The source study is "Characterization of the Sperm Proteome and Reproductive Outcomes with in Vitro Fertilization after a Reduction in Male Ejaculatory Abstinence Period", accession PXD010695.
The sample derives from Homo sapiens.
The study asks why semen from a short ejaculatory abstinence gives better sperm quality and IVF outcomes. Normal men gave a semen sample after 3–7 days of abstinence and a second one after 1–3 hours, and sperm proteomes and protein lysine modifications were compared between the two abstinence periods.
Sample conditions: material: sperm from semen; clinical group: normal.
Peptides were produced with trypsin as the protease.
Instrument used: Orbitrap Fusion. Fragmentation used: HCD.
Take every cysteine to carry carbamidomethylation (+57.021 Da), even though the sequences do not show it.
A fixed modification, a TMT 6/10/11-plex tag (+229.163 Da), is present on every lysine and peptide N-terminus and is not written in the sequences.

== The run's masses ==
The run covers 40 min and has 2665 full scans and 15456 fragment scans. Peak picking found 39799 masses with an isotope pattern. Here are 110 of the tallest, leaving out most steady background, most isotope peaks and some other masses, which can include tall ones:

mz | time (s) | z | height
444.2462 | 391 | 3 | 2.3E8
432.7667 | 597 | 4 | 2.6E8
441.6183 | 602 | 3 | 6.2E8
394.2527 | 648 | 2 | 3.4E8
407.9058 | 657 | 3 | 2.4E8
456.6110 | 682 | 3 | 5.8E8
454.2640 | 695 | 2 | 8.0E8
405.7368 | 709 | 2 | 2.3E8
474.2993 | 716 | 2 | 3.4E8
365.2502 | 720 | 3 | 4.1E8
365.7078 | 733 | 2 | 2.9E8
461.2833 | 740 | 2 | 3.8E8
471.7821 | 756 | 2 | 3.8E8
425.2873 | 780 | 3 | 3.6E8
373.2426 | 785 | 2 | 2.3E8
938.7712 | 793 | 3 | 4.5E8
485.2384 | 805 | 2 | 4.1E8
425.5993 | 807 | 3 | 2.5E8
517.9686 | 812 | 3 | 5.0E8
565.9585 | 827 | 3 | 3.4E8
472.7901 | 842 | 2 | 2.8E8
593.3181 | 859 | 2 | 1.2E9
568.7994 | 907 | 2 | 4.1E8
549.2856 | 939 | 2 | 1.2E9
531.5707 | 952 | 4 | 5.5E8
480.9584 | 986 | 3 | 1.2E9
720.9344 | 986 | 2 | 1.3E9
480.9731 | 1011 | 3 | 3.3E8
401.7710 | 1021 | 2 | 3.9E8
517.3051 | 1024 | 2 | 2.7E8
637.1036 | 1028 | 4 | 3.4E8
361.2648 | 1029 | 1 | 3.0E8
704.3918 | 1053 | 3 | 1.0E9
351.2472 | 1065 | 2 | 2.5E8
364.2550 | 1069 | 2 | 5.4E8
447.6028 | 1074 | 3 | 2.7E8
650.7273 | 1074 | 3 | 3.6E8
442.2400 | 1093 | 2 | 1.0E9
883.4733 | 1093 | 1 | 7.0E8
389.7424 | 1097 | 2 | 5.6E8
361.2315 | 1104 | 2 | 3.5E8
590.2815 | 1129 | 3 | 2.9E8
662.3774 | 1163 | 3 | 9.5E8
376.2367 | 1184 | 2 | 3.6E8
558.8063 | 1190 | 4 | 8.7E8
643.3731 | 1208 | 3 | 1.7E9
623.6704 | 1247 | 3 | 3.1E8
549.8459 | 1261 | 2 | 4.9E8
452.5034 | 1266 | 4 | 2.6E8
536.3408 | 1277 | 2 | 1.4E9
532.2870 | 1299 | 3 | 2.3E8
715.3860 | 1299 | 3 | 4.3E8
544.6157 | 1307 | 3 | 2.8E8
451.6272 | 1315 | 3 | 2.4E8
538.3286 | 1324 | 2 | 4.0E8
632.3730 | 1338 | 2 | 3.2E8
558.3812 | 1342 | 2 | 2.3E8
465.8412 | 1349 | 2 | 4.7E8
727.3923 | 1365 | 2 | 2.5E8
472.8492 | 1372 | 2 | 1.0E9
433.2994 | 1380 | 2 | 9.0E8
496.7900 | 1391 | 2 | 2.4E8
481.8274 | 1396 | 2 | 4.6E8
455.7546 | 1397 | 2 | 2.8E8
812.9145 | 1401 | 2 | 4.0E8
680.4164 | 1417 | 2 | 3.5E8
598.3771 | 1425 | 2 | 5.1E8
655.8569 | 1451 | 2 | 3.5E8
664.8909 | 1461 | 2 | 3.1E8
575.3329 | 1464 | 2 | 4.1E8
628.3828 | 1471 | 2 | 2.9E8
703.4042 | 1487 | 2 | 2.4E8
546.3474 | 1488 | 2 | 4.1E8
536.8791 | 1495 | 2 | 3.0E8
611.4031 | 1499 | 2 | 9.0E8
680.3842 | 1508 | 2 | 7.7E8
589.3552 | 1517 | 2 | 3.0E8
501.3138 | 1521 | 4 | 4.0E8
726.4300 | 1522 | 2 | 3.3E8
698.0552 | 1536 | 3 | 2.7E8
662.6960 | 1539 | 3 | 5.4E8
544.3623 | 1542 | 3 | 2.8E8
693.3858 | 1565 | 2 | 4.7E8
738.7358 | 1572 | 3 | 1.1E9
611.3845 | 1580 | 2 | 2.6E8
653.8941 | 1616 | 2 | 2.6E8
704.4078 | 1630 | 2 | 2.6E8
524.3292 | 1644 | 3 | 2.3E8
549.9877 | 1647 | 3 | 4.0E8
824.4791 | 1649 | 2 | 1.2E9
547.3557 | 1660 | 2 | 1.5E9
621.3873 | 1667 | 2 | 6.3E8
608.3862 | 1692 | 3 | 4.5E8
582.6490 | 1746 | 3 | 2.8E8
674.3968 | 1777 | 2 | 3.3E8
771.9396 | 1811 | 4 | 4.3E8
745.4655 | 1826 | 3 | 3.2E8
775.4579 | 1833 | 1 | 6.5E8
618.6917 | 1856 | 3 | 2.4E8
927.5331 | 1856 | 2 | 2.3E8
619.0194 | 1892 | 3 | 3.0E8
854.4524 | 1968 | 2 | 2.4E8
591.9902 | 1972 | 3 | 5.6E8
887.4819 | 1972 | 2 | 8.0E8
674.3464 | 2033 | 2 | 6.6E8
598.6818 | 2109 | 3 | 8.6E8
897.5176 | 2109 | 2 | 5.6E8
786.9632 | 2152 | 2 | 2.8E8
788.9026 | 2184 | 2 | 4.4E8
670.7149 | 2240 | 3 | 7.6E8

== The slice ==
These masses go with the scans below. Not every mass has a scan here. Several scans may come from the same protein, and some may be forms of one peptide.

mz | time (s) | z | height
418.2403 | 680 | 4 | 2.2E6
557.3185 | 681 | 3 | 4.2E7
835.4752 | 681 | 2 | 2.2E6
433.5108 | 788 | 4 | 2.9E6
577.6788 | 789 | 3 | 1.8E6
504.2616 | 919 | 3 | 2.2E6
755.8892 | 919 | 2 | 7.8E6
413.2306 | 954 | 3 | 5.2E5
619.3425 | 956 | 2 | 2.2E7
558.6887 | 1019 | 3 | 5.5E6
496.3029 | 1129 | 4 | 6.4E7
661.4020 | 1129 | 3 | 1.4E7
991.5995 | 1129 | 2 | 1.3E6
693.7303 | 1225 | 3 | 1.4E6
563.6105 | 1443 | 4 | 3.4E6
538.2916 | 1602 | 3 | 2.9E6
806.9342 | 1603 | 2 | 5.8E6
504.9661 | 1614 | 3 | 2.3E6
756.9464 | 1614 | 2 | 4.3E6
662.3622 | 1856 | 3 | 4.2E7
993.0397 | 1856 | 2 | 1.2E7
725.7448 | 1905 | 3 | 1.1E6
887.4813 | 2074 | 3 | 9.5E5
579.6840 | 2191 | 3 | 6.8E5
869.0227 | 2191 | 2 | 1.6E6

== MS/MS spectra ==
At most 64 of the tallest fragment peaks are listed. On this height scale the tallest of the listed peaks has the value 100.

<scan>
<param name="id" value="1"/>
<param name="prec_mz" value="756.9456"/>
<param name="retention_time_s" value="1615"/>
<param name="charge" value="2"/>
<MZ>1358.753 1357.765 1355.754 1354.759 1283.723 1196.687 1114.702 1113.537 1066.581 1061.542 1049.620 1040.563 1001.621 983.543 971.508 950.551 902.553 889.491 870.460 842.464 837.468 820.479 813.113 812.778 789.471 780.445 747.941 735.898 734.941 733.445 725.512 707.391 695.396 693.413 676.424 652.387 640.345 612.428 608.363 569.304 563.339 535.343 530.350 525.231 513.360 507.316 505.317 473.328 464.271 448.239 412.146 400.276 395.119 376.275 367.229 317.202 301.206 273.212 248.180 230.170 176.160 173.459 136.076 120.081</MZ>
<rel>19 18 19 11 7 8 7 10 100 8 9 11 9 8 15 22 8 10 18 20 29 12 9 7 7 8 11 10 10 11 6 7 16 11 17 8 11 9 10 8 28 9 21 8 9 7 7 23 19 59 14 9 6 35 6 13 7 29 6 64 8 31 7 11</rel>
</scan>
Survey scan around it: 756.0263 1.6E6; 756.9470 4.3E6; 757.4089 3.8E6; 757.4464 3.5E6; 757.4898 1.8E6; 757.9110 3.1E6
Sequences that fit:
  SFVLGSYGPK [99%]
Ion assignments: 120.081 [imm F]; 136.076 [imm Y]; 230.170 [intact tag]; 317.202 [b1]; 376.275 [y1]; 464.271 [b2]; 473.328 [y2]; 530.350 [y3]; 535.343 [a3]; 563.339 [b3]; 676.424 [b4]; 693.413 [y4]; 733.445 [b5]; 747.941 [p-H2O 2+]; 780.445 [y5]; 820.479 [b6]; 837.468 [y6]; 950.551 [y7]; 983.543 [b7]; 1040.563 [b8]; 1049.620 [y8]; 1196.687 [y9]
Probable second peptide in the scan: AVIVLNEGIK/2 at m/z 757.49, with 400.276 [b2]; 513.360 [b3]; 612.428 [b4]; 725.512 [b5]; 789.471 [y5]; 902.553 [y6]; 1001.621 [y7]; 1114.702 [y8]

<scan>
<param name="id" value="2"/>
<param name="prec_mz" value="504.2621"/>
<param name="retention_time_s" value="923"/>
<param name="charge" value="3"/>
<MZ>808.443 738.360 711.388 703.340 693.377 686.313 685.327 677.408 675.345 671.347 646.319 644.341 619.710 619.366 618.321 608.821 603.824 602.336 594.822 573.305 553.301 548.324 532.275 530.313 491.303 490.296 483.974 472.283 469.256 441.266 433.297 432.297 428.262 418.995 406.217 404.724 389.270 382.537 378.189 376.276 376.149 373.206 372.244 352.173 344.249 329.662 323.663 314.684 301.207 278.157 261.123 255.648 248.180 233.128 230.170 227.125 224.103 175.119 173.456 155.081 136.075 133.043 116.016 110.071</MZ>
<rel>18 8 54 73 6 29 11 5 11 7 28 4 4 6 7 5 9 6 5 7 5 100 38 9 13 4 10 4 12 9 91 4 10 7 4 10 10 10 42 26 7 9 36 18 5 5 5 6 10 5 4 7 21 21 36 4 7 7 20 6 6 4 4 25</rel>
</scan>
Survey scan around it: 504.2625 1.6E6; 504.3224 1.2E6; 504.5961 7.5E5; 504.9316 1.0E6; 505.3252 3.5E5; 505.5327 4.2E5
Sequences that fit:
  AACNGPYDGK [99%]
Ion assignments: 133.043 [imm C(cam)]; 136.075 [imm Y]; 155.081 [internal GP]; 230.170 [intact tag]; 233.128 [internal PY-CO]; 261.123 [internal PY]; 301.207 [b1]; 344.249 [a2]; 372.244 [b2]; 376.149 [internal PYD]; 376.276 [y1]; 404.724 [y5 2+]; 433.297 [y2]; 530.313 [y3-H2O]; 532.275 [b3]; 548.324 [y3]; 618.321 [a4]; 646.319 [b4]; 675.345 [a5]; 685.327 [b5-H2O]; 686.313 [b5-NH3]; 693.377 [y4-H2O]; 703.340 [b5]; 711.388 [y4]; 808.443 [y5]

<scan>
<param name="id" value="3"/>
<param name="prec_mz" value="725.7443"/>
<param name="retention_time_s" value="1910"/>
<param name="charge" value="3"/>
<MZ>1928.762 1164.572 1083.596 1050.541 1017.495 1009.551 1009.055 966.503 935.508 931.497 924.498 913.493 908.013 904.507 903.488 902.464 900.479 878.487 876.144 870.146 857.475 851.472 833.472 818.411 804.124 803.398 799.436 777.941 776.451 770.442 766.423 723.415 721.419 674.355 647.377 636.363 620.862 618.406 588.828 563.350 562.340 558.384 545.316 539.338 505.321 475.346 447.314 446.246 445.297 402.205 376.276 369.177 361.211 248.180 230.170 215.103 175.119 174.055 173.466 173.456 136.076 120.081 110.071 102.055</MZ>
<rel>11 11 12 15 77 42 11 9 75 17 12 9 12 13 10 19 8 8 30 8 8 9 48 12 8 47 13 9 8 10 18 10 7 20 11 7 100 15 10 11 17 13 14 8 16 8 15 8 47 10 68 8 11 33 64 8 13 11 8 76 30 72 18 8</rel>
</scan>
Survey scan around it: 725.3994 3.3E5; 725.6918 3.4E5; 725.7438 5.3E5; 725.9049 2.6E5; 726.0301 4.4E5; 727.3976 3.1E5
Sequences that fit:
  MIFFKDGLEMEK [99%]
Ion assignments: 102.055 [imm E]; 120.081 [imm F]; 230.170 [intact tag]; 361.211 [b1]; 376.276 [y1]; 505.321 [y2]; 563.350 [b5 2+]; 620.862 [b6 2+]; 636.363 [y3]; 770.442 [b9 2+]; 777.941 [y9 2+]; 851.472 [y10 2+]; 878.487 [y5]; 900.479 [b11 2+]; 908.013 [y11 2+]; 935.508 [y6]; 1050.541 [y7]

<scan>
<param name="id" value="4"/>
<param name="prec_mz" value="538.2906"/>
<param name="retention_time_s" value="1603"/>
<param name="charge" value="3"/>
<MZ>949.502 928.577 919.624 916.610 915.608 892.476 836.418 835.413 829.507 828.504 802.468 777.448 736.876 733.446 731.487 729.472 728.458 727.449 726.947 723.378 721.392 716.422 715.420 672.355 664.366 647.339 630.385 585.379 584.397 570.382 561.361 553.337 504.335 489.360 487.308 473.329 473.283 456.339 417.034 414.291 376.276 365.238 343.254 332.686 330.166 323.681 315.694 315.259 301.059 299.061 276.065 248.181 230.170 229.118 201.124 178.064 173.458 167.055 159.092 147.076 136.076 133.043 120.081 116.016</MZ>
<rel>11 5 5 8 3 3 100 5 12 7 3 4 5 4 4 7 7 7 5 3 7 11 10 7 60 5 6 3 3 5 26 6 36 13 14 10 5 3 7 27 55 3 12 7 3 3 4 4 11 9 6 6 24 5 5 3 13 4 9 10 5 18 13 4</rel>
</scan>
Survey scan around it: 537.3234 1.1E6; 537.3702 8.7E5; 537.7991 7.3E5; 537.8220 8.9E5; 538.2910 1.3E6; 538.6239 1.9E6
Sequences that fit:
  LAFCDICQK [99%]
Ion assignments: 120.081 [imm F]; 133.043 [imm C(cam)]; 201.124 [internal DI-CO]; 229.118 [internal DI]; 230.170 [intact tag]; 276.065 [internal CD]; 315.259 [a1]; 332.686 [y3 2+]; 343.254 [b1]; 376.276 [y1]; 414.291 [b2]; 487.308 [y2-NH3]; 504.335 [y2]; 561.361 [b3]; 647.339 [y3-NH3]; 664.366 [y3]; 721.392 [b4]; 777.448 [y4]; 836.418 [b5]; 892.476 [y5]; 949.502 [b6]

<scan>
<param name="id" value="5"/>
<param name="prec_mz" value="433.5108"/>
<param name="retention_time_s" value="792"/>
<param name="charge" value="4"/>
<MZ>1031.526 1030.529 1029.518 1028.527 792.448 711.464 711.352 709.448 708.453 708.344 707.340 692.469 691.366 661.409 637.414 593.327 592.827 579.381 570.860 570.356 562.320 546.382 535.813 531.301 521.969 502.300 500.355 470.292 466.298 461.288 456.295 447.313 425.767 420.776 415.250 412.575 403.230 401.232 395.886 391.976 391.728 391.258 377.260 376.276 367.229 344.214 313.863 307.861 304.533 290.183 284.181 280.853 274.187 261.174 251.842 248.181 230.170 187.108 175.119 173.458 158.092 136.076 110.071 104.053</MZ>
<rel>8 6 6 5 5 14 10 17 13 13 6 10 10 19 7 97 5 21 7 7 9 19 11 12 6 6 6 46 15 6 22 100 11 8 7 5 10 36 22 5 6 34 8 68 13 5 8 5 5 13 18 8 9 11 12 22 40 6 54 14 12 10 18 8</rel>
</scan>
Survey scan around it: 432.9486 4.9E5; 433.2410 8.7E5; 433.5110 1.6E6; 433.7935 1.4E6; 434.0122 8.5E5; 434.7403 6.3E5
Sequences that fit:
  KGHSAMDVAK [99%]
Ion assignments: 104.053 [imm M]; 110.071 [imm H]; 230.170 [intact tag]; 261.174 [b3 3+]; 290.183 [b4 3+]; 313.863 [b5 3+]; 376.276 [y1]; 391.258 [b3 2+]; 395.886 [b7 3+]; 425.767 [b4-H2O 2+]; 447.313 [y2]; 461.288 [b5-H2O 2+]; 470.292 [b5 2+]; 535.813 [b6 2+]; 546.382 [y3]; 593.327 [b7 2+]; 661.409 [y4]; 792.448 [y5]

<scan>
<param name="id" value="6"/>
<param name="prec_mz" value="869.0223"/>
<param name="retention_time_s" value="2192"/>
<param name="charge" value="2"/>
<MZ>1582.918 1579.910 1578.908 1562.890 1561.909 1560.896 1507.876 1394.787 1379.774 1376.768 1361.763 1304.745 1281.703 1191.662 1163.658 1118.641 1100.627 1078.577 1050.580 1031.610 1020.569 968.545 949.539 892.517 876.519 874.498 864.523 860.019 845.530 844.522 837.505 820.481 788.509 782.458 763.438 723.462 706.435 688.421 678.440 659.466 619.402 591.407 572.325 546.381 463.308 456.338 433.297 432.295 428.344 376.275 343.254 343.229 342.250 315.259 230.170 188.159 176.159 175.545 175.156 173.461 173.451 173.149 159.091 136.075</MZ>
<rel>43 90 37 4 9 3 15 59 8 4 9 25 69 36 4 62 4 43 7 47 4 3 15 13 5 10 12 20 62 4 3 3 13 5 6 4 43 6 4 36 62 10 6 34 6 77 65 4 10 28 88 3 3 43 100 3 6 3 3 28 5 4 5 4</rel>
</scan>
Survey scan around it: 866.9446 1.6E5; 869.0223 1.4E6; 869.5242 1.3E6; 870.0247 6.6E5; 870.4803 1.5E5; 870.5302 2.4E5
Sequences that fit:
  ILYSWGELLGK [99%]
Ion assignments: 136.075 [imm Y]; 159.091 [imm W]; 230.170 [intact tag]; 315.259 [a1]; 343.254 [b1]; 376.275 [y1]; 428.344 [a2]; 433.297 [y2]; 456.338 [b2]; 546.381 [y3]; 591.407 [a3]; 619.402 [b3]; 659.466 [y4]; 678.440 [a4]; 688.421 [b4-H2O]; 706.435 [b4]; 788.509 [y5]; 845.530 [y6]; 860.019 [p-H2O 2+]; 864.523 [a5]; 874.498 [b5-H2O]; 892.517 [b5]; 949.539 [b6]; 1031.610 [y7]; 1050.580 [a7]; 1078.577 [b7]; 1100.627 [y8-H2O]; 1118.641 [y8]; 1191.662 [b8]; 1281.703 [y9]; 1304.745 [b9]; 1361.763 [b10]; 1376.768 [y10-H2O]; 1394.787 [y10]

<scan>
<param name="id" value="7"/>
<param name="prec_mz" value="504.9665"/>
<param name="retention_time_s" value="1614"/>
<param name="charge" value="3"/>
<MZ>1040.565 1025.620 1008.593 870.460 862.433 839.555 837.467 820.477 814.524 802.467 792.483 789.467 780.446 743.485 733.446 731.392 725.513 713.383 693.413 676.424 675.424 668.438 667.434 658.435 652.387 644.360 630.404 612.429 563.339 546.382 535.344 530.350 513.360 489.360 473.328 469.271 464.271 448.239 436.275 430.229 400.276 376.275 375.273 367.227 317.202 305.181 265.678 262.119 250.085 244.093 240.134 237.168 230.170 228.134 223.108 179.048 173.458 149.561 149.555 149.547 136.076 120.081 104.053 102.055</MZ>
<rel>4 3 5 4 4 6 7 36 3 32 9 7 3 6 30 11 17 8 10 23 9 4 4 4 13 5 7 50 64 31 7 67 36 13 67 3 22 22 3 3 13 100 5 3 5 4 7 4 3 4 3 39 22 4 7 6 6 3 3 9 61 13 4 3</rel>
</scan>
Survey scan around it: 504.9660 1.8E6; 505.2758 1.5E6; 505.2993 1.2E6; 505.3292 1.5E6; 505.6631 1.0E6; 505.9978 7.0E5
Same neutral mass as scan 1, in a different charge state and at about the same time. Recurring here: scan 1's b6, b8, y1, y2, y3, y4, y5 and y6.
Sequences that fit:
  SFVLGSYGPK [99%]
Ion assignments: 120.081 [imm F]; 136.076 [imm Y]; 230.170 [intact tag]; 237.168 [y2 2+]; 265.678 [y3 2+]; 317.202 [b1]; 376.275 [y1]; 436.275 [a2]; 464.271 [b2]; 473.328 [y2]; 530.350 [y3]; 535.344 [a3]; 563.339 [b3]; 676.424 [b4]; 693.413 [y4]; 733.446 [b5]; 780.446 [y5]; 792.483 [a6]; 802.467 [b6-H2O]; 820.477 [b6]; 837.467 [y6]; 1040.565 [b8]
Probable second peptide in the scan: AVIVLNEGIK/3 at m/z 505.33, with 400.276 [b2]; 489.360 [y2]; 513.360 [b3]; 546.382 [y3]; 612.429 [b4]; 675.424 [y4]; 725.513 [b5]; 789.467 [y5]; 839.555 [b6]; 1025.620 [b8]

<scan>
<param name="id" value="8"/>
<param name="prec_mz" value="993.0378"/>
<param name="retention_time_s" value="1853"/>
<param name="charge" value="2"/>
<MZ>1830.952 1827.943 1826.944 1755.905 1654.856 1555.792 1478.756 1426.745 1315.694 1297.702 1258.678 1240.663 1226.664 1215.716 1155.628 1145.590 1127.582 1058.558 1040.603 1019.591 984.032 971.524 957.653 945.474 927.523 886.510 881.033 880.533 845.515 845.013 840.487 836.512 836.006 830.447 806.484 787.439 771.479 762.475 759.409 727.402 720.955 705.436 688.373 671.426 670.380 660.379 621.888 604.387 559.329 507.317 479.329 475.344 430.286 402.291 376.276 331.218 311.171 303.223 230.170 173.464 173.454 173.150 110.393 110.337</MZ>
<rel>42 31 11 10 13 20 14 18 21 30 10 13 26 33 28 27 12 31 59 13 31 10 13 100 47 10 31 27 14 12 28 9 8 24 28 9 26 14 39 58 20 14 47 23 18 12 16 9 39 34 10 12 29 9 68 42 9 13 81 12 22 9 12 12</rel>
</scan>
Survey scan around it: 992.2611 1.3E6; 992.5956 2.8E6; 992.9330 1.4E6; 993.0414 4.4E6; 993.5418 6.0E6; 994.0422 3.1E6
Sequences that fit:
  TVEEAADLSLGYMK [99%]
Ion assignments: 230.170 [intact tag]; 303.223 [a1]; 331.218 [b1]; 376.276 [y1]; 402.291 [a2]; 430.286 [b2]; 507.317 [y2]; 559.329 [b3]; 660.379 [a4]; 670.380 [y3]; 688.373 [b4]; 727.402 [y4]; 759.409 [b5]; 830.447 [b6]; 840.487 [y5]; 927.523 [y6]; 945.474 [b7]; 984.032 [p-H2O 2+]; 1040.603 [y7]; 1058.558 [b8]; 1127.582 [b9-H2O]; 1145.590 [b9]; 1155.628 [y8]; 1226.664 [y9]; 1240.663 [b10-H2O]; 1258.678 [b10]; 1297.702 [y10]; 1315.694 [b11]; 1426.745 [y11]; 1478.756 [b12]; 1555.792 [y12]; 1654.856 [y13]

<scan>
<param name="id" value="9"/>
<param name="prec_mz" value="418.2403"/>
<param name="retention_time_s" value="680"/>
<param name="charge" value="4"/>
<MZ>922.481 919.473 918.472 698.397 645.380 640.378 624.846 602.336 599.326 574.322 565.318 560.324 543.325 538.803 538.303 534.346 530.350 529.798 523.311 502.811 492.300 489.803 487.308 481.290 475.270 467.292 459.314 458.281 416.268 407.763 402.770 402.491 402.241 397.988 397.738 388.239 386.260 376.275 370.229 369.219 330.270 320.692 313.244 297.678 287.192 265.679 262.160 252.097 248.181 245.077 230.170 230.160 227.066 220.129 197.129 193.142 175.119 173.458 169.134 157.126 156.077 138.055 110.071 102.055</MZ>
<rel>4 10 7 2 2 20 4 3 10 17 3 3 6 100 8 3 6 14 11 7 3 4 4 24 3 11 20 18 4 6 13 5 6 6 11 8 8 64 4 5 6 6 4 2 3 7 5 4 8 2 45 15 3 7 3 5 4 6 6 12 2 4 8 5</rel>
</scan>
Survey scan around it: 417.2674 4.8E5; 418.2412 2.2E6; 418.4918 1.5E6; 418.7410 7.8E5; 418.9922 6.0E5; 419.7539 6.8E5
Sequences that fit:
  GTSKEDAM(+15.99)K [99%]
Ion assignments: 102.055 [imm E]; 227.066 [internal ED-H2O]; 230.160 [y2-CH4SO 2+]; 230.170 [intact tag]; 245.077 [internal ED]; 262.160 [y2 2+]; 265.679 [y3-CH4SO 2+]; 287.192 [b1]; 297.678 [y3 2+]; 370.229 [b2-H2O]; 376.275 [y1]; 388.239 [b2]; 402.241 [p-CH4SO 4+]; 402.491 [p-CH4SO 4+ iso1]; 407.763 [b4-H2O 2+]; 459.314 [y2-CH4SO]; 475.270 [b3]; 481.290 [b5 2+]; 487.308 [internal KE]; 523.311 [y2]; 529.798 [b6-H2O 2+]; 530.350 [y3-CH4SO]; 538.803 [b6 2+]; 565.318 [b7-H2O 2+]; 574.322 [b7 2+]; 602.336 [internal KED]; 645.380 [y4-CH4SO]

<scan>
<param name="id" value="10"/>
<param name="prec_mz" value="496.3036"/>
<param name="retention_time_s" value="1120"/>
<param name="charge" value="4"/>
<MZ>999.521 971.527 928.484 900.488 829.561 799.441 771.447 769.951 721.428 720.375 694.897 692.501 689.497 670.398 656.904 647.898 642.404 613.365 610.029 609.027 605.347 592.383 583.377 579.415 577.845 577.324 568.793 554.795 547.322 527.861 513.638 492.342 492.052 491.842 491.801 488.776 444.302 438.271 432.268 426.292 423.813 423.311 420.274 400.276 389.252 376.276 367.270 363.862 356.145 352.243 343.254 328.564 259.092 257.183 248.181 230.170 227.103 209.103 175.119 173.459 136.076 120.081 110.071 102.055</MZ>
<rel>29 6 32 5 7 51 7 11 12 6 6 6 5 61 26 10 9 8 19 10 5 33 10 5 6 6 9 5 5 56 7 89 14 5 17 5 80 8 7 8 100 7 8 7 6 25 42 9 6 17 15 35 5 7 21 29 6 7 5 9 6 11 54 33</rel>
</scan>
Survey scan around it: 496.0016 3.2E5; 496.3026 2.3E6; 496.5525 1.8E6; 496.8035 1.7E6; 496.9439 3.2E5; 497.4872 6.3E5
Sequences that fit:
  LTPEEEAHLKK [99%]
Ion assignments: 102.055 [imm E]; 110.071 [imm H]; 209.103 [internal AH]; 227.103 [internal PE]; 230.170 [intact tag]; 259.092 [internal EE]; 328.564 [y4 3+]; 343.254 [b1]; 352.243 [y5 3+]; 356.145 [internal PEE]; 367.270 [y2 2+]; 376.276 [y1]; 423.813 [y3 2+]; 426.292 [b2-H2O]; 438.271 [y7 3+]; 444.302 [b2]; 491.801 [p-H2O 4+]; 492.052 [p-NH3 4+]; 492.342 [y4 2+]; 513.638 [y9 3+]; 527.861 [y5 2+]; 547.322 [y10 3+]; 568.793 [b8 2+]; 583.377 [y6-H2O 2+]; 592.383 [y6 2+]; 642.404 [a4]; 647.898 [y7-H2O 2+]; 656.904 [y7 2+]; 670.398 [b4]; 721.428 [y8 2+]; 769.951 [y9 2+]; 771.447 [a5]; 799.441 [b5]; 900.488 [a6]; 928.484 [b6]; 971.527 [a7]; 999.521 [b7]

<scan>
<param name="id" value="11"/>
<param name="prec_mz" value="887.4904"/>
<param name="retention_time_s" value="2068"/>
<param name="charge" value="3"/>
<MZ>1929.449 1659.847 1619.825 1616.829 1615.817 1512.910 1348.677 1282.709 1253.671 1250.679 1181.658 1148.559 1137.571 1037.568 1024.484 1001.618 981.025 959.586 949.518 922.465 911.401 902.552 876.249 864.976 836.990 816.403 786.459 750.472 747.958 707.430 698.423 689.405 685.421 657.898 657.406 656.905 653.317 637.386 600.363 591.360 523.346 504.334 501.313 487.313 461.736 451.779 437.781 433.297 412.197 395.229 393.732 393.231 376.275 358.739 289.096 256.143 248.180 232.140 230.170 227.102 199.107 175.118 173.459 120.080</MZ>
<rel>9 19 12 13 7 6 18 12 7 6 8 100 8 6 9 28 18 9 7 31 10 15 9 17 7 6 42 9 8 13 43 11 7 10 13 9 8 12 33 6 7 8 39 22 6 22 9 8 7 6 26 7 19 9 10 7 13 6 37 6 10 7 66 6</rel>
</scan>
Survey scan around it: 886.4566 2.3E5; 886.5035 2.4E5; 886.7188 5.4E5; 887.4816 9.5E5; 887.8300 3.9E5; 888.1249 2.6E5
Sequences that fit:
  KEWVPTITVPEPFQMMIR [90%]
Ion assignments: 120.080 [imm F]; 175.118 [y1]; 199.107 [internal PT]; 227.102 [internal PE]; 230.170 [intact tag]; 358.739 [b2 2+]; 451.779 [b3 2+]; 461.736 [y7 2+]; 501.313 [b4 2+]; 591.360 [b6-H2O 2+]; 600.363 [b6 2+]; 656.905 [b7 2+]; 657.406 [b7 2+ iso1]; 698.423 [b8-H2O 2+]; 707.430 [b8 2+]; 747.958 [b9-H2O 2+]; 902.552 [b3]; 922.465 [y7]; 1001.618 [b4]; 1148.559 [y9]; 1348.677 [y11]; 1512.910 [b9]; 1659.847 [y14]

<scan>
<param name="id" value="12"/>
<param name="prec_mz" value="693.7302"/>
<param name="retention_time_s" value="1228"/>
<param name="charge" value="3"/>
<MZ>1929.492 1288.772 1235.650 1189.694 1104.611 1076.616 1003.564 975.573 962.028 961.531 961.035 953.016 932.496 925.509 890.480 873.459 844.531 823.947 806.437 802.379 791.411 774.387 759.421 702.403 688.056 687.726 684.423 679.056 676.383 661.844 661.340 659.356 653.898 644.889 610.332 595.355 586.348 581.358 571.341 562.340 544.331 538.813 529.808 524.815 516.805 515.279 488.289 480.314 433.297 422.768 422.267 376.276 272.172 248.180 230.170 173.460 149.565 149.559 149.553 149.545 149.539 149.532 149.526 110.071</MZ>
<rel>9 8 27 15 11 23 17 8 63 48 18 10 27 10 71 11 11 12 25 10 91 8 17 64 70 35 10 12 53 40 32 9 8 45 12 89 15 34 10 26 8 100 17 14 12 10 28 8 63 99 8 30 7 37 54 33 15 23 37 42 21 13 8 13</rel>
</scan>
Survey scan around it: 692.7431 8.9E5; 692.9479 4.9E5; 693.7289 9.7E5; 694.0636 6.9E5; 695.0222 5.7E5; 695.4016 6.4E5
Sequences that fit:
  AKADMTIVDNEGK [99%]
Ion assignments: 230.170 [intact tag]; 376.276 [y1]; 422.768 [b4 2+]; 433.297 [y2]; 488.289 [b5 2+]; 529.808 [b6-H2O 2+]; 538.813 [b6 2+]; 544.331 [y3-H2O]; 562.340 [y3]; 586.348 [b7-H2O 2+]; 595.355 [b7 2+]; 644.889 [b8 2+]; 659.356 [y4-NH3]; 676.383 [y4]; 687.726 [p-H2O 3+]; 688.056 [p-NH3 3+]; 702.403 [b9 2+]; 759.421 [b10 2+]; 774.387 [y5-NH3]; 791.411 [y5]; 823.947 [b11 2+]; 844.531 [b4]; 873.459 [y6-NH3]; 890.480 [y6]; 975.573 [b5]; 1003.564 [y7]; 1076.616 [b6]; 1104.611 [y8]; 1189.694 [b7]; 1235.650 [y9]; 1288.772 [b8]

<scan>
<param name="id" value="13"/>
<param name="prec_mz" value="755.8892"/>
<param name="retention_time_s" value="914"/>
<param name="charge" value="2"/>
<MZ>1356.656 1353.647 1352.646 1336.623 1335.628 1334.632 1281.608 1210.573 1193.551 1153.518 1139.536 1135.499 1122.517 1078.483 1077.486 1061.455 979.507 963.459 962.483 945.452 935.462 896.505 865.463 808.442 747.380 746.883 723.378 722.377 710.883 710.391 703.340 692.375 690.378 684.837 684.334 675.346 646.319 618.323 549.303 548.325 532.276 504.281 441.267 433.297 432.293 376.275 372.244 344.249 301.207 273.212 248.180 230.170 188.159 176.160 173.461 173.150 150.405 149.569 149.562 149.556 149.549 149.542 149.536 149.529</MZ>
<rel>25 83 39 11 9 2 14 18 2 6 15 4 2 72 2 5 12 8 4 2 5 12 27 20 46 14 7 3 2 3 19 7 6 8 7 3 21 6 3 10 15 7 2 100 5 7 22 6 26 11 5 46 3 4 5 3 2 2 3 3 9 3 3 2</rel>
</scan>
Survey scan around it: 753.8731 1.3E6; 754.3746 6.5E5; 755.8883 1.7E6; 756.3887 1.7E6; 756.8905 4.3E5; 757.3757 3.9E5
The same neutral mass as scan 2, in a different charge state and at about the same time. Shared peaks include scan 2's b2, b3, b4, b5, y1, y2, y3 and y5.
Sequences that fit:
  AACNGPYDGK [99%]
Ion assignments: 230.170 [intact tag]; 273.212 [a1]; 301.207 [b1]; 344.249 [a2]; 372.244 [b2]; 376.275 [y1]; 433.297 [y2]; 504.281 [a3]; 532.276 [b3]; 548.325 [y3]; 618.323 [a4]; 646.319 [b4]; 675.346 [a5]; 703.340 [b5]; 746.883 [p-H2O 2+]; 747.380 [p-NH3 2+]; 808.442 [y5]; 865.463 [y6]; 935.462 [a7]; 945.452 [b7-H2O]; 962.483 [y7-NH3]; 963.459 [b7]; 979.507 [y7]; 1061.455 [b8-NH3]; 1078.483 [b8]; 1122.517 [y8-NH3]; 1135.499 [b9]; 1139.536 [y8]; 1193.551 [y9-NH3]; 1210.573 [y9]

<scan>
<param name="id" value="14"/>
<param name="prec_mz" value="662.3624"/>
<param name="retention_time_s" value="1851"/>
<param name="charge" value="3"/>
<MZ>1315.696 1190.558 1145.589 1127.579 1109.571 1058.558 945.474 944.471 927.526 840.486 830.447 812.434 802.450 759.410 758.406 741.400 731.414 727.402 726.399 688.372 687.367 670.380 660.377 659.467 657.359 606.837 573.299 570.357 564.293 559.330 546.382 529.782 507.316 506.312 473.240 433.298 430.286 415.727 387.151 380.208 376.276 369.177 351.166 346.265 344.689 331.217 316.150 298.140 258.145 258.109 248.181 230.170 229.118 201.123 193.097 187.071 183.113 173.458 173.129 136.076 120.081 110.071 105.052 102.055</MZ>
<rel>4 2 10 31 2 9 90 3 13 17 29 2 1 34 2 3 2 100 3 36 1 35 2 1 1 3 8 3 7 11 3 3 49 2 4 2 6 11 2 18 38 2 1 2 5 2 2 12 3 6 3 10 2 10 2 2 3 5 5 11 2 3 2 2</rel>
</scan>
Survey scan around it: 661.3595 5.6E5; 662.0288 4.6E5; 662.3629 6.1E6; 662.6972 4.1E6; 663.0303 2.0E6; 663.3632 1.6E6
The same neutral mass as scan 8, at another charge and at about the same time. Shared peaks include scan 8's b9, b11, y1, y2, y3, y4, y5 and y6.
Sequences that fit:
  TVEEAADLSLGYMK [99%]
Ion assignments: 102.055 [imm E]; 136.076 [imm Y]; 173.129 [internal LS-CO]; 183.113 [internal LS-H2O]; 187.071 [internal AD]; 201.123 [internal LS]; 229.118 [internal VE]; 230.170 [intact tag]; 258.109 [internal AAD]; 258.145 [internal SLG]; 298.140 [internal DLS-H2O]; 316.150 [internal DLS]; 331.217 [b1]; 376.276 [y1]; 387.151 [internal EAAD]; 430.286 [b2]; 507.316 [y2]; 559.330 [b3]; 660.377 [a4]; 670.380 [y3]; 688.372 [b4]; 727.402 [y4]; 731.414 [a5]; 741.400 [b5-H2O]; 759.410 [b5]; 802.450 [a6]; 812.434 [b6-H2O]; 830.447 [b6]; 840.486 [y5]; 927.526 [y6]; 945.474 [b7]; 1058.558 [b8]; 1127.579 [b9-H2O]; 1145.589 [b9]; 1315.696 [b11]

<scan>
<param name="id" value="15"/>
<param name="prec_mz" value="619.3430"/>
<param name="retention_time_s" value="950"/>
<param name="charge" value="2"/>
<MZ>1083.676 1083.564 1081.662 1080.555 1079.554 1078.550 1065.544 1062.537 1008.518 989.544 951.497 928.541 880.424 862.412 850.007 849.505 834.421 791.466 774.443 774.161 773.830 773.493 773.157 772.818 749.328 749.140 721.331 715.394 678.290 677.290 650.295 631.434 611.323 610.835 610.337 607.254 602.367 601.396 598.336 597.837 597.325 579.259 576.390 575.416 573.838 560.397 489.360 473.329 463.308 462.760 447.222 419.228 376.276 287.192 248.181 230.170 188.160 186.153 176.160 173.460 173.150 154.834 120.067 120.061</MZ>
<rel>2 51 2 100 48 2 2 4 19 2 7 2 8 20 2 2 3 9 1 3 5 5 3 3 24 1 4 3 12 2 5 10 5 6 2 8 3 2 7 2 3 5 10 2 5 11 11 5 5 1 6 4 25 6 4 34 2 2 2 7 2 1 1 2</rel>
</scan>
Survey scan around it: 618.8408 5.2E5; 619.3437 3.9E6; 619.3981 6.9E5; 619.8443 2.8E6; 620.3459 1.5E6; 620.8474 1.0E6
Sequences that fit:
  GCCAALK [99%]
Ion assignments: 230.170 [intact tag]; 287.192 [b1]; 376.276 [y1]; 419.228 [a2]; 447.222 [b2]; 489.360 [y2]; 560.397 [y3]; 579.259 [a3]; 607.254 [b3]; 610.337 [p-H2O 2+]; 610.835 [p-NH3 2+]; 631.434 [y4]; 650.295 [a4]; 678.290 [b4]; 721.331 [a5]; 749.328 [b5]; 774.443 [y5-NH3]; 791.466 [y5]; 834.421 [a6]; 862.412 [b6]; 951.497 [y6]

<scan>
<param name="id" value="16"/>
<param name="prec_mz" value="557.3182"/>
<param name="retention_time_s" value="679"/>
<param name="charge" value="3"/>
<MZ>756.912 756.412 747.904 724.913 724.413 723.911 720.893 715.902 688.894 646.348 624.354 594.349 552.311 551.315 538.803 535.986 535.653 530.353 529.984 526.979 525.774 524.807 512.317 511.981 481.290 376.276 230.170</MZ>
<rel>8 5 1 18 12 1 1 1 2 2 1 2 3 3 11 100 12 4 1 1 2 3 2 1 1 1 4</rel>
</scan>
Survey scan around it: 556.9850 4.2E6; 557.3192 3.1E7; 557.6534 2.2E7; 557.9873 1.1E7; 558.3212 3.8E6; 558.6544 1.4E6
Same neutral mass as scan 9, at another charge and at about the same time. Shared peaks include that scan's b5 2+, b6 2+ and y1.
Sequences that fit:
  GTSKEDAM(+15.99)K [90%]
Ion assignments: 230.170 [intact tag]; 376.276 [y1]; 481.290 [b5 2+]; 530.353 [y3-CH4SO]; 535.986 [p-CH4SO 3+]; 538.803 [b6 2+]; 551.315 [p-H2O 3+]; 594.349 [y3]

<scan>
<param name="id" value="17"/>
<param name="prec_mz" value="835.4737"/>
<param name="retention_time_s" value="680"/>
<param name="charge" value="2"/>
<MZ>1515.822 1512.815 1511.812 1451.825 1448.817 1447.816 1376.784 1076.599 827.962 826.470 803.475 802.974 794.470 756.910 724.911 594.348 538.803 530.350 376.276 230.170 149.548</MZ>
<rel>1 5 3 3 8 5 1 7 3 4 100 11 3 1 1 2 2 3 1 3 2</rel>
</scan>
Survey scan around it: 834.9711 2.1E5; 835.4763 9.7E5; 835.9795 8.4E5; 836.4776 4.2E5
Same neutral mass as scan 16, at another charge and at about the same time. Shared peaks include that scan's b6 2+, y1 and y3.
Sequences that fit:
  GTSKEDAM(+15.99)K [90%]
Ion assignments: 230.170 [intact tag]; 376.276 [y1]; 530.350 [y3-CH4SO]; 538.803 [b6 2+]; 594.348 [y3]; 803.475 [p-CH4SO 2+]; 826.470 [p-H2O 2+]; 1076.599 [b6]

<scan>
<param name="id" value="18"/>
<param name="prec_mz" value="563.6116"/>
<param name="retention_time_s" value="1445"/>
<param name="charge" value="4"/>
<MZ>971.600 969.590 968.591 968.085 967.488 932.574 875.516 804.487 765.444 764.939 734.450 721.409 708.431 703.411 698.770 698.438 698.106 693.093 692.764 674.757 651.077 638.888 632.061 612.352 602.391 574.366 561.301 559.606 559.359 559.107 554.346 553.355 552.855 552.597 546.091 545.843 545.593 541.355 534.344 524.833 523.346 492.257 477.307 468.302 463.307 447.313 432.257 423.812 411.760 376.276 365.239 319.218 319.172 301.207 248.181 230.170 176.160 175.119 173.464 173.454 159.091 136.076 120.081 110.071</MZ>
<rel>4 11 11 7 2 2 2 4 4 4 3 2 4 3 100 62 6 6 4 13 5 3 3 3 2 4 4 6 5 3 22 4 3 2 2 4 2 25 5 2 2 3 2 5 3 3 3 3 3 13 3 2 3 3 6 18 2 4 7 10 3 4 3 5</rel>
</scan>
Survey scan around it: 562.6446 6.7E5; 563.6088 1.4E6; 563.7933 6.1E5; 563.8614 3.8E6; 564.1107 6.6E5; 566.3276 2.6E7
Sequences that fit:
  AYINKVEELKK [90%]
Ion assignments: 136.076 [imm Y]; 230.170 [intact tag]; 301.207 [b1]; 376.276 [y1]; 423.812 [y3 2+]; 524.833 [b5 2+]; 552.855 [y5 2+]; 553.355 [y5 2+ iso1]; 559.107 [p-H2O 4+]; 559.359 [p-NH3 4+]; 559.606 [p-NH3 4+ iso1]; 574.366 [b6 2+]; 602.391 [y6 2+]; 638.888 [b7 2+]; 651.077 [y10 3+]; 703.411 [b8 2+]

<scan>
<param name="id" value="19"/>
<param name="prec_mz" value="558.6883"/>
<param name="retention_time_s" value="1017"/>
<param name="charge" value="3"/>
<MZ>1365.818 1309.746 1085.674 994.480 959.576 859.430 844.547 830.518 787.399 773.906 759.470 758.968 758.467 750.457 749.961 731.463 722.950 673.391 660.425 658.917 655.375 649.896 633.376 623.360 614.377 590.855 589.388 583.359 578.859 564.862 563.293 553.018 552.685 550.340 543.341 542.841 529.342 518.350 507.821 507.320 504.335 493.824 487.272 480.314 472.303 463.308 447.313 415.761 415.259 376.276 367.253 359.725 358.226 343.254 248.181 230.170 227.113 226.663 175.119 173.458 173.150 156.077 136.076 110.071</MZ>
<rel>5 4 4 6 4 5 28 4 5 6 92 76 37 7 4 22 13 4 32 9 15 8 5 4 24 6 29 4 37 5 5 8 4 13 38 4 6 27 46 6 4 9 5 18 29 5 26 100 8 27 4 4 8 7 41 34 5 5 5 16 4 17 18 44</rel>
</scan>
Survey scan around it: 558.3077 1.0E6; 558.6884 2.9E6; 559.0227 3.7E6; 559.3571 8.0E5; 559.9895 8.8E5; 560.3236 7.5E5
Sequences that fit:
  QKDLAAAAAK [99%]
Ion assignments: 230.170 [intact tag]; 358.226 [b1]; 376.276 [y1]; 415.761 [b3 2+]; 447.313 [y2]; 472.303 [b4 2+]; 507.821 [b5 2+]; 518.350 [y3]; 543.341 [b6 2+]; 552.685 [p-H2O 3+]; 553.018 [p-NH3 3+]; 578.859 [b7 2+]; 589.388 [y4]; 614.377 [b8 2+]; 649.896 [b9 2+]; 658.917 [y9 2+]; 660.425 [y5]; 731.463 [y6]; 830.518 [b3]; 844.547 [y7]; 959.576 [y8]; 1085.674 [b6]

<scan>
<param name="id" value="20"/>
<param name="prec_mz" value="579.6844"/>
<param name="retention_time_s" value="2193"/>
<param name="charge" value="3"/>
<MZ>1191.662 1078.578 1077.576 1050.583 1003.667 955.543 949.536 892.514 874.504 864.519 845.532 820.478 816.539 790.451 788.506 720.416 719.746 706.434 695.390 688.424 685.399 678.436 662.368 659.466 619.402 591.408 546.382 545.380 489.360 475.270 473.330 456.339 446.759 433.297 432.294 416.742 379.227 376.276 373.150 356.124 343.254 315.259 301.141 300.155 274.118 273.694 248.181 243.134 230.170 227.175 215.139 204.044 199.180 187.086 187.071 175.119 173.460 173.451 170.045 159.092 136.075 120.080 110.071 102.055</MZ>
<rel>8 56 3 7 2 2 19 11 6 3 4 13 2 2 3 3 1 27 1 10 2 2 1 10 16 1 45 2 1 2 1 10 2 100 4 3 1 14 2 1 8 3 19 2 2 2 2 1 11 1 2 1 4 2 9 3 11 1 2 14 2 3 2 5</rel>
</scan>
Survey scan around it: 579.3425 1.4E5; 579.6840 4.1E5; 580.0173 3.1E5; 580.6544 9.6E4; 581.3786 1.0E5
The same neutral mass as scan 6, at another charge and at about the same time. Shared peaks include scan 6's b7, b8, y1, y2, y3, y4, y5 and y6.
Sequences that fit:
  ILYSWGELLGK [99%]
Ion assignments: 102.055 [imm E]; 136.075 [imm Y]; 159.092 [imm W]; 187.071 [internal GE]; 199.180 [internal LL-CO]; 215.139 [internal EL-CO]; 227.175 [internal LL]; 230.170 [intact tag]; 243.134 [internal EL]; 273.694 [y3 2+]; 274.118 [internal SW]; 300.155 [internal GEL]; 315.259 [a1]; 343.254 [b1]; 373.150 [internal WGE]; 376.276 [y1]; 433.297 [y2]; 456.339 [b2]; 546.382 [y3]; 591.408 [a3]; 619.402 [b3]; 659.466 [y4]; 678.436 [a4]; 688.424 [b4-H2O]; 706.434 [b4]; 788.506 [y5]; 845.532 [y6]; 864.519 [a5]; 874.504 [b5-H2O]; 892.514 [b5]; 949.536 [b6]; 1050.583 [a7]; 1078.578 [b7]; 1191.662 [b8]

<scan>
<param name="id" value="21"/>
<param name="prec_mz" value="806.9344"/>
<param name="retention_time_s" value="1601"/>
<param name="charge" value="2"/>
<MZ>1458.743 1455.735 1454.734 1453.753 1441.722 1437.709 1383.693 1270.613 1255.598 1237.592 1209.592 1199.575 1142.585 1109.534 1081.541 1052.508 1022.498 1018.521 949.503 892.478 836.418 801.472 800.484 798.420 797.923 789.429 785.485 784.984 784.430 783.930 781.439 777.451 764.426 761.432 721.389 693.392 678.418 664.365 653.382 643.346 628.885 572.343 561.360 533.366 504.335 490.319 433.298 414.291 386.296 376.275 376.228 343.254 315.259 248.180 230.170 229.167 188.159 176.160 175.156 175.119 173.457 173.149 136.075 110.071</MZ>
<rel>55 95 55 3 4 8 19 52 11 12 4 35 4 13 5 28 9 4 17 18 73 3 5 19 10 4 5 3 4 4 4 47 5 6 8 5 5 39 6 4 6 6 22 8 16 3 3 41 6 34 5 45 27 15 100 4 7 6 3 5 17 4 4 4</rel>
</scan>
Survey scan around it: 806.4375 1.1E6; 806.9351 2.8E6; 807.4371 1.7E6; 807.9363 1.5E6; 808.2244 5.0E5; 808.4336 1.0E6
Same neutral mass as scan 4, at another charge and at about the same time. Shared peaks include scan 4's b4, b5, b6, y1, y2, y3, y4 and y5.
Sequences that fit:
  LAFCDICQK [99%]
Ion assignments: 230.170 [intact tag]; 315.259 [a1]; 343.254 [b1]; 376.275 [y1]; 386.296 [a2]; 414.291 [b2]; 504.335 [y2]; 533.366 [a3]; 561.360 [b3]; 664.365 [y3]; 693.392 [a4]; 721.389 [b4]; 777.451 [y4]; 797.923 [p-H2O 2+]; 798.420 [p-NH3 2+]; 836.418 [b5]; 892.478 [y5]; 949.503 [b6]; 1052.508 [y6]; 1081.541 [a7]; 1109.534 [b7]; 1199.575 [y7]; 1209.592 [a8]; 1237.592 [b8]; 1270.613 [y8]

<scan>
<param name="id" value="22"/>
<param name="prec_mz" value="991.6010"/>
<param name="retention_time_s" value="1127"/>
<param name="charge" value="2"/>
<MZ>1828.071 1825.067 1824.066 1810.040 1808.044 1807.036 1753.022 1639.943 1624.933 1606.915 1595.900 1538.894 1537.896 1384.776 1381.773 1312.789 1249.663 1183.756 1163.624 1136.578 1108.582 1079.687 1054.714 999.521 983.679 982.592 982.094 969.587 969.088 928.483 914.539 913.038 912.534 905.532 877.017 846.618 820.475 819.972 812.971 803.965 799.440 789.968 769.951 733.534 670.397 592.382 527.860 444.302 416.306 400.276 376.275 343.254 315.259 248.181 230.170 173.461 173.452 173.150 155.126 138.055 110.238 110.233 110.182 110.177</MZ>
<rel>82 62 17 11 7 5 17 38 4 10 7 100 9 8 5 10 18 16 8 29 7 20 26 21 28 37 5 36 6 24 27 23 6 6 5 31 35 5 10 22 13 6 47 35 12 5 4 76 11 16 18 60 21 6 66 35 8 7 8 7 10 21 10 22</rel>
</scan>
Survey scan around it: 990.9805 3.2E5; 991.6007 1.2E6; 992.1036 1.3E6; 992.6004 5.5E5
Same neutral mass as scan 10, in a different charge state and at about the same time. Recurring here: scan 10's b4, b5, b6, b7, y1, y5 2+, y6 2+ and y9 2+.
Sequences that fit:
  LTPEEEAHLKK [99%]
Ion assignments: 230.170 [intact tag]; 315.259 [a1]; 343.254 [b1]; 376.275 [y1]; 416.306 [a2]; 444.302 [b2]; 527.860 [y5 2+]; 592.382 [y6 2+]; 670.397 [b4]; 733.534 [y2]; 769.951 [y9 2+]; 799.440 [b5]; 803.965 [b10 2+]; 820.475 [y10 2+]; 846.618 [y3]; 928.483 [b6]; 982.592 [p-H2O 2+]; 983.679 [y4]; 999.521 [b7]; 1054.714 [y5]; 1108.582 [a8]; 1136.578 [b8]; 1183.756 [y6]; 1249.663 [b9]; 1312.789 [y7]; 1538.894 [y9]; 1606.915 [b10]; 1639.943 [y10]

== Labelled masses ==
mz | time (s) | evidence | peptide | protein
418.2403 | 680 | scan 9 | GTSKEDAM(+15.99)K | DBI
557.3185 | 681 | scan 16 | GTSKEDAM(+15.99)K | DBI
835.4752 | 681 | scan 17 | GTSKEDAM(+15.99)K | DBI
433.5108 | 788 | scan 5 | KGHSAMDVAK | ANKEF1
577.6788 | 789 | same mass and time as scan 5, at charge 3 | KGHSAMDVAK | ANKEF1
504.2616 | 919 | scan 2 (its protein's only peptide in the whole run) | AACNGPYDGK | GLOD4 (or a close relative) (rests on one peptide)
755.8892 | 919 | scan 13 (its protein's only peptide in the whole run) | AACNGPYDGK | GLOD4 (or a close relative) (rests on one peptide)
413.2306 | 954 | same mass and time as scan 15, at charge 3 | GCCAALK | AHCYL1 (or a close relative)
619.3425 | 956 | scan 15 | GCCAALK | AHCYL1 (or a close relative)
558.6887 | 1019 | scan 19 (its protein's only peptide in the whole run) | QKDLAAAAAK | ODAD1 (rests on one peptide)
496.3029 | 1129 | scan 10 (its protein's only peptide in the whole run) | LTPEEEAHLKK | LDHAL6B (rests on one peptide)
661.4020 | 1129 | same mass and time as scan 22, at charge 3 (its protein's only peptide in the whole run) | LTPEEEAHLKK | LDHAL6B (rests on one peptide)
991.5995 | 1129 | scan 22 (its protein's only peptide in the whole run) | LTPEEEAHLKK | LDHAL6B (rests on one peptide)
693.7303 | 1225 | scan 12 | AKADMTIVDNEGK | ANKEF1
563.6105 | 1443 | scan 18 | AYINKVEELKK | DBI
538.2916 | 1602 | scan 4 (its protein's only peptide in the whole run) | LAFCDICQK | RAF1 (rests on one peptide)
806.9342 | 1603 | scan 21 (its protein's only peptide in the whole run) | LAFCDICQK | RAF1 (rests on one peptide)
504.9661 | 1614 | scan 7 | SFVLGSYGPK | ANKEF1
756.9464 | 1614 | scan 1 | SFVLGSYGPK | ANKEF1
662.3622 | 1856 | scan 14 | TVEEAADLSLGYMK | ASRGL1
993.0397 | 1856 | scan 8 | TVEEAADLSLGYMK | ASRGL1
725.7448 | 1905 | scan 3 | MIFFKDGLEMEK | TPT1
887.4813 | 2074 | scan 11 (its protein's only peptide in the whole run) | KEWVPTITVPEPFQMMIR | FAM161A (rests on one peptide)
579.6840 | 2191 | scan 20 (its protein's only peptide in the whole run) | ILYSWGELLGK | RABGAP1L (rests on one peptide)
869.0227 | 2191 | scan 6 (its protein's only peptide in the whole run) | ILYSWGELLGK | RABGAP1L (rests on one peptide)

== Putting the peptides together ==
- Scans 1, 5, 7 and 12: 3 peptides of Ankyrin repeat and EF-hand domain-containing protein 1 (ANKEF1, Q9NU02). These scans cover residues 103-115, 405-414 and 623-632 of its 776 residues.
- Scans 9, 16, 17 and 18: 2 peptides of Acyl-CoA-binding protein (DBI, P07108). These scans cover residues 64-83 of its 87 residues.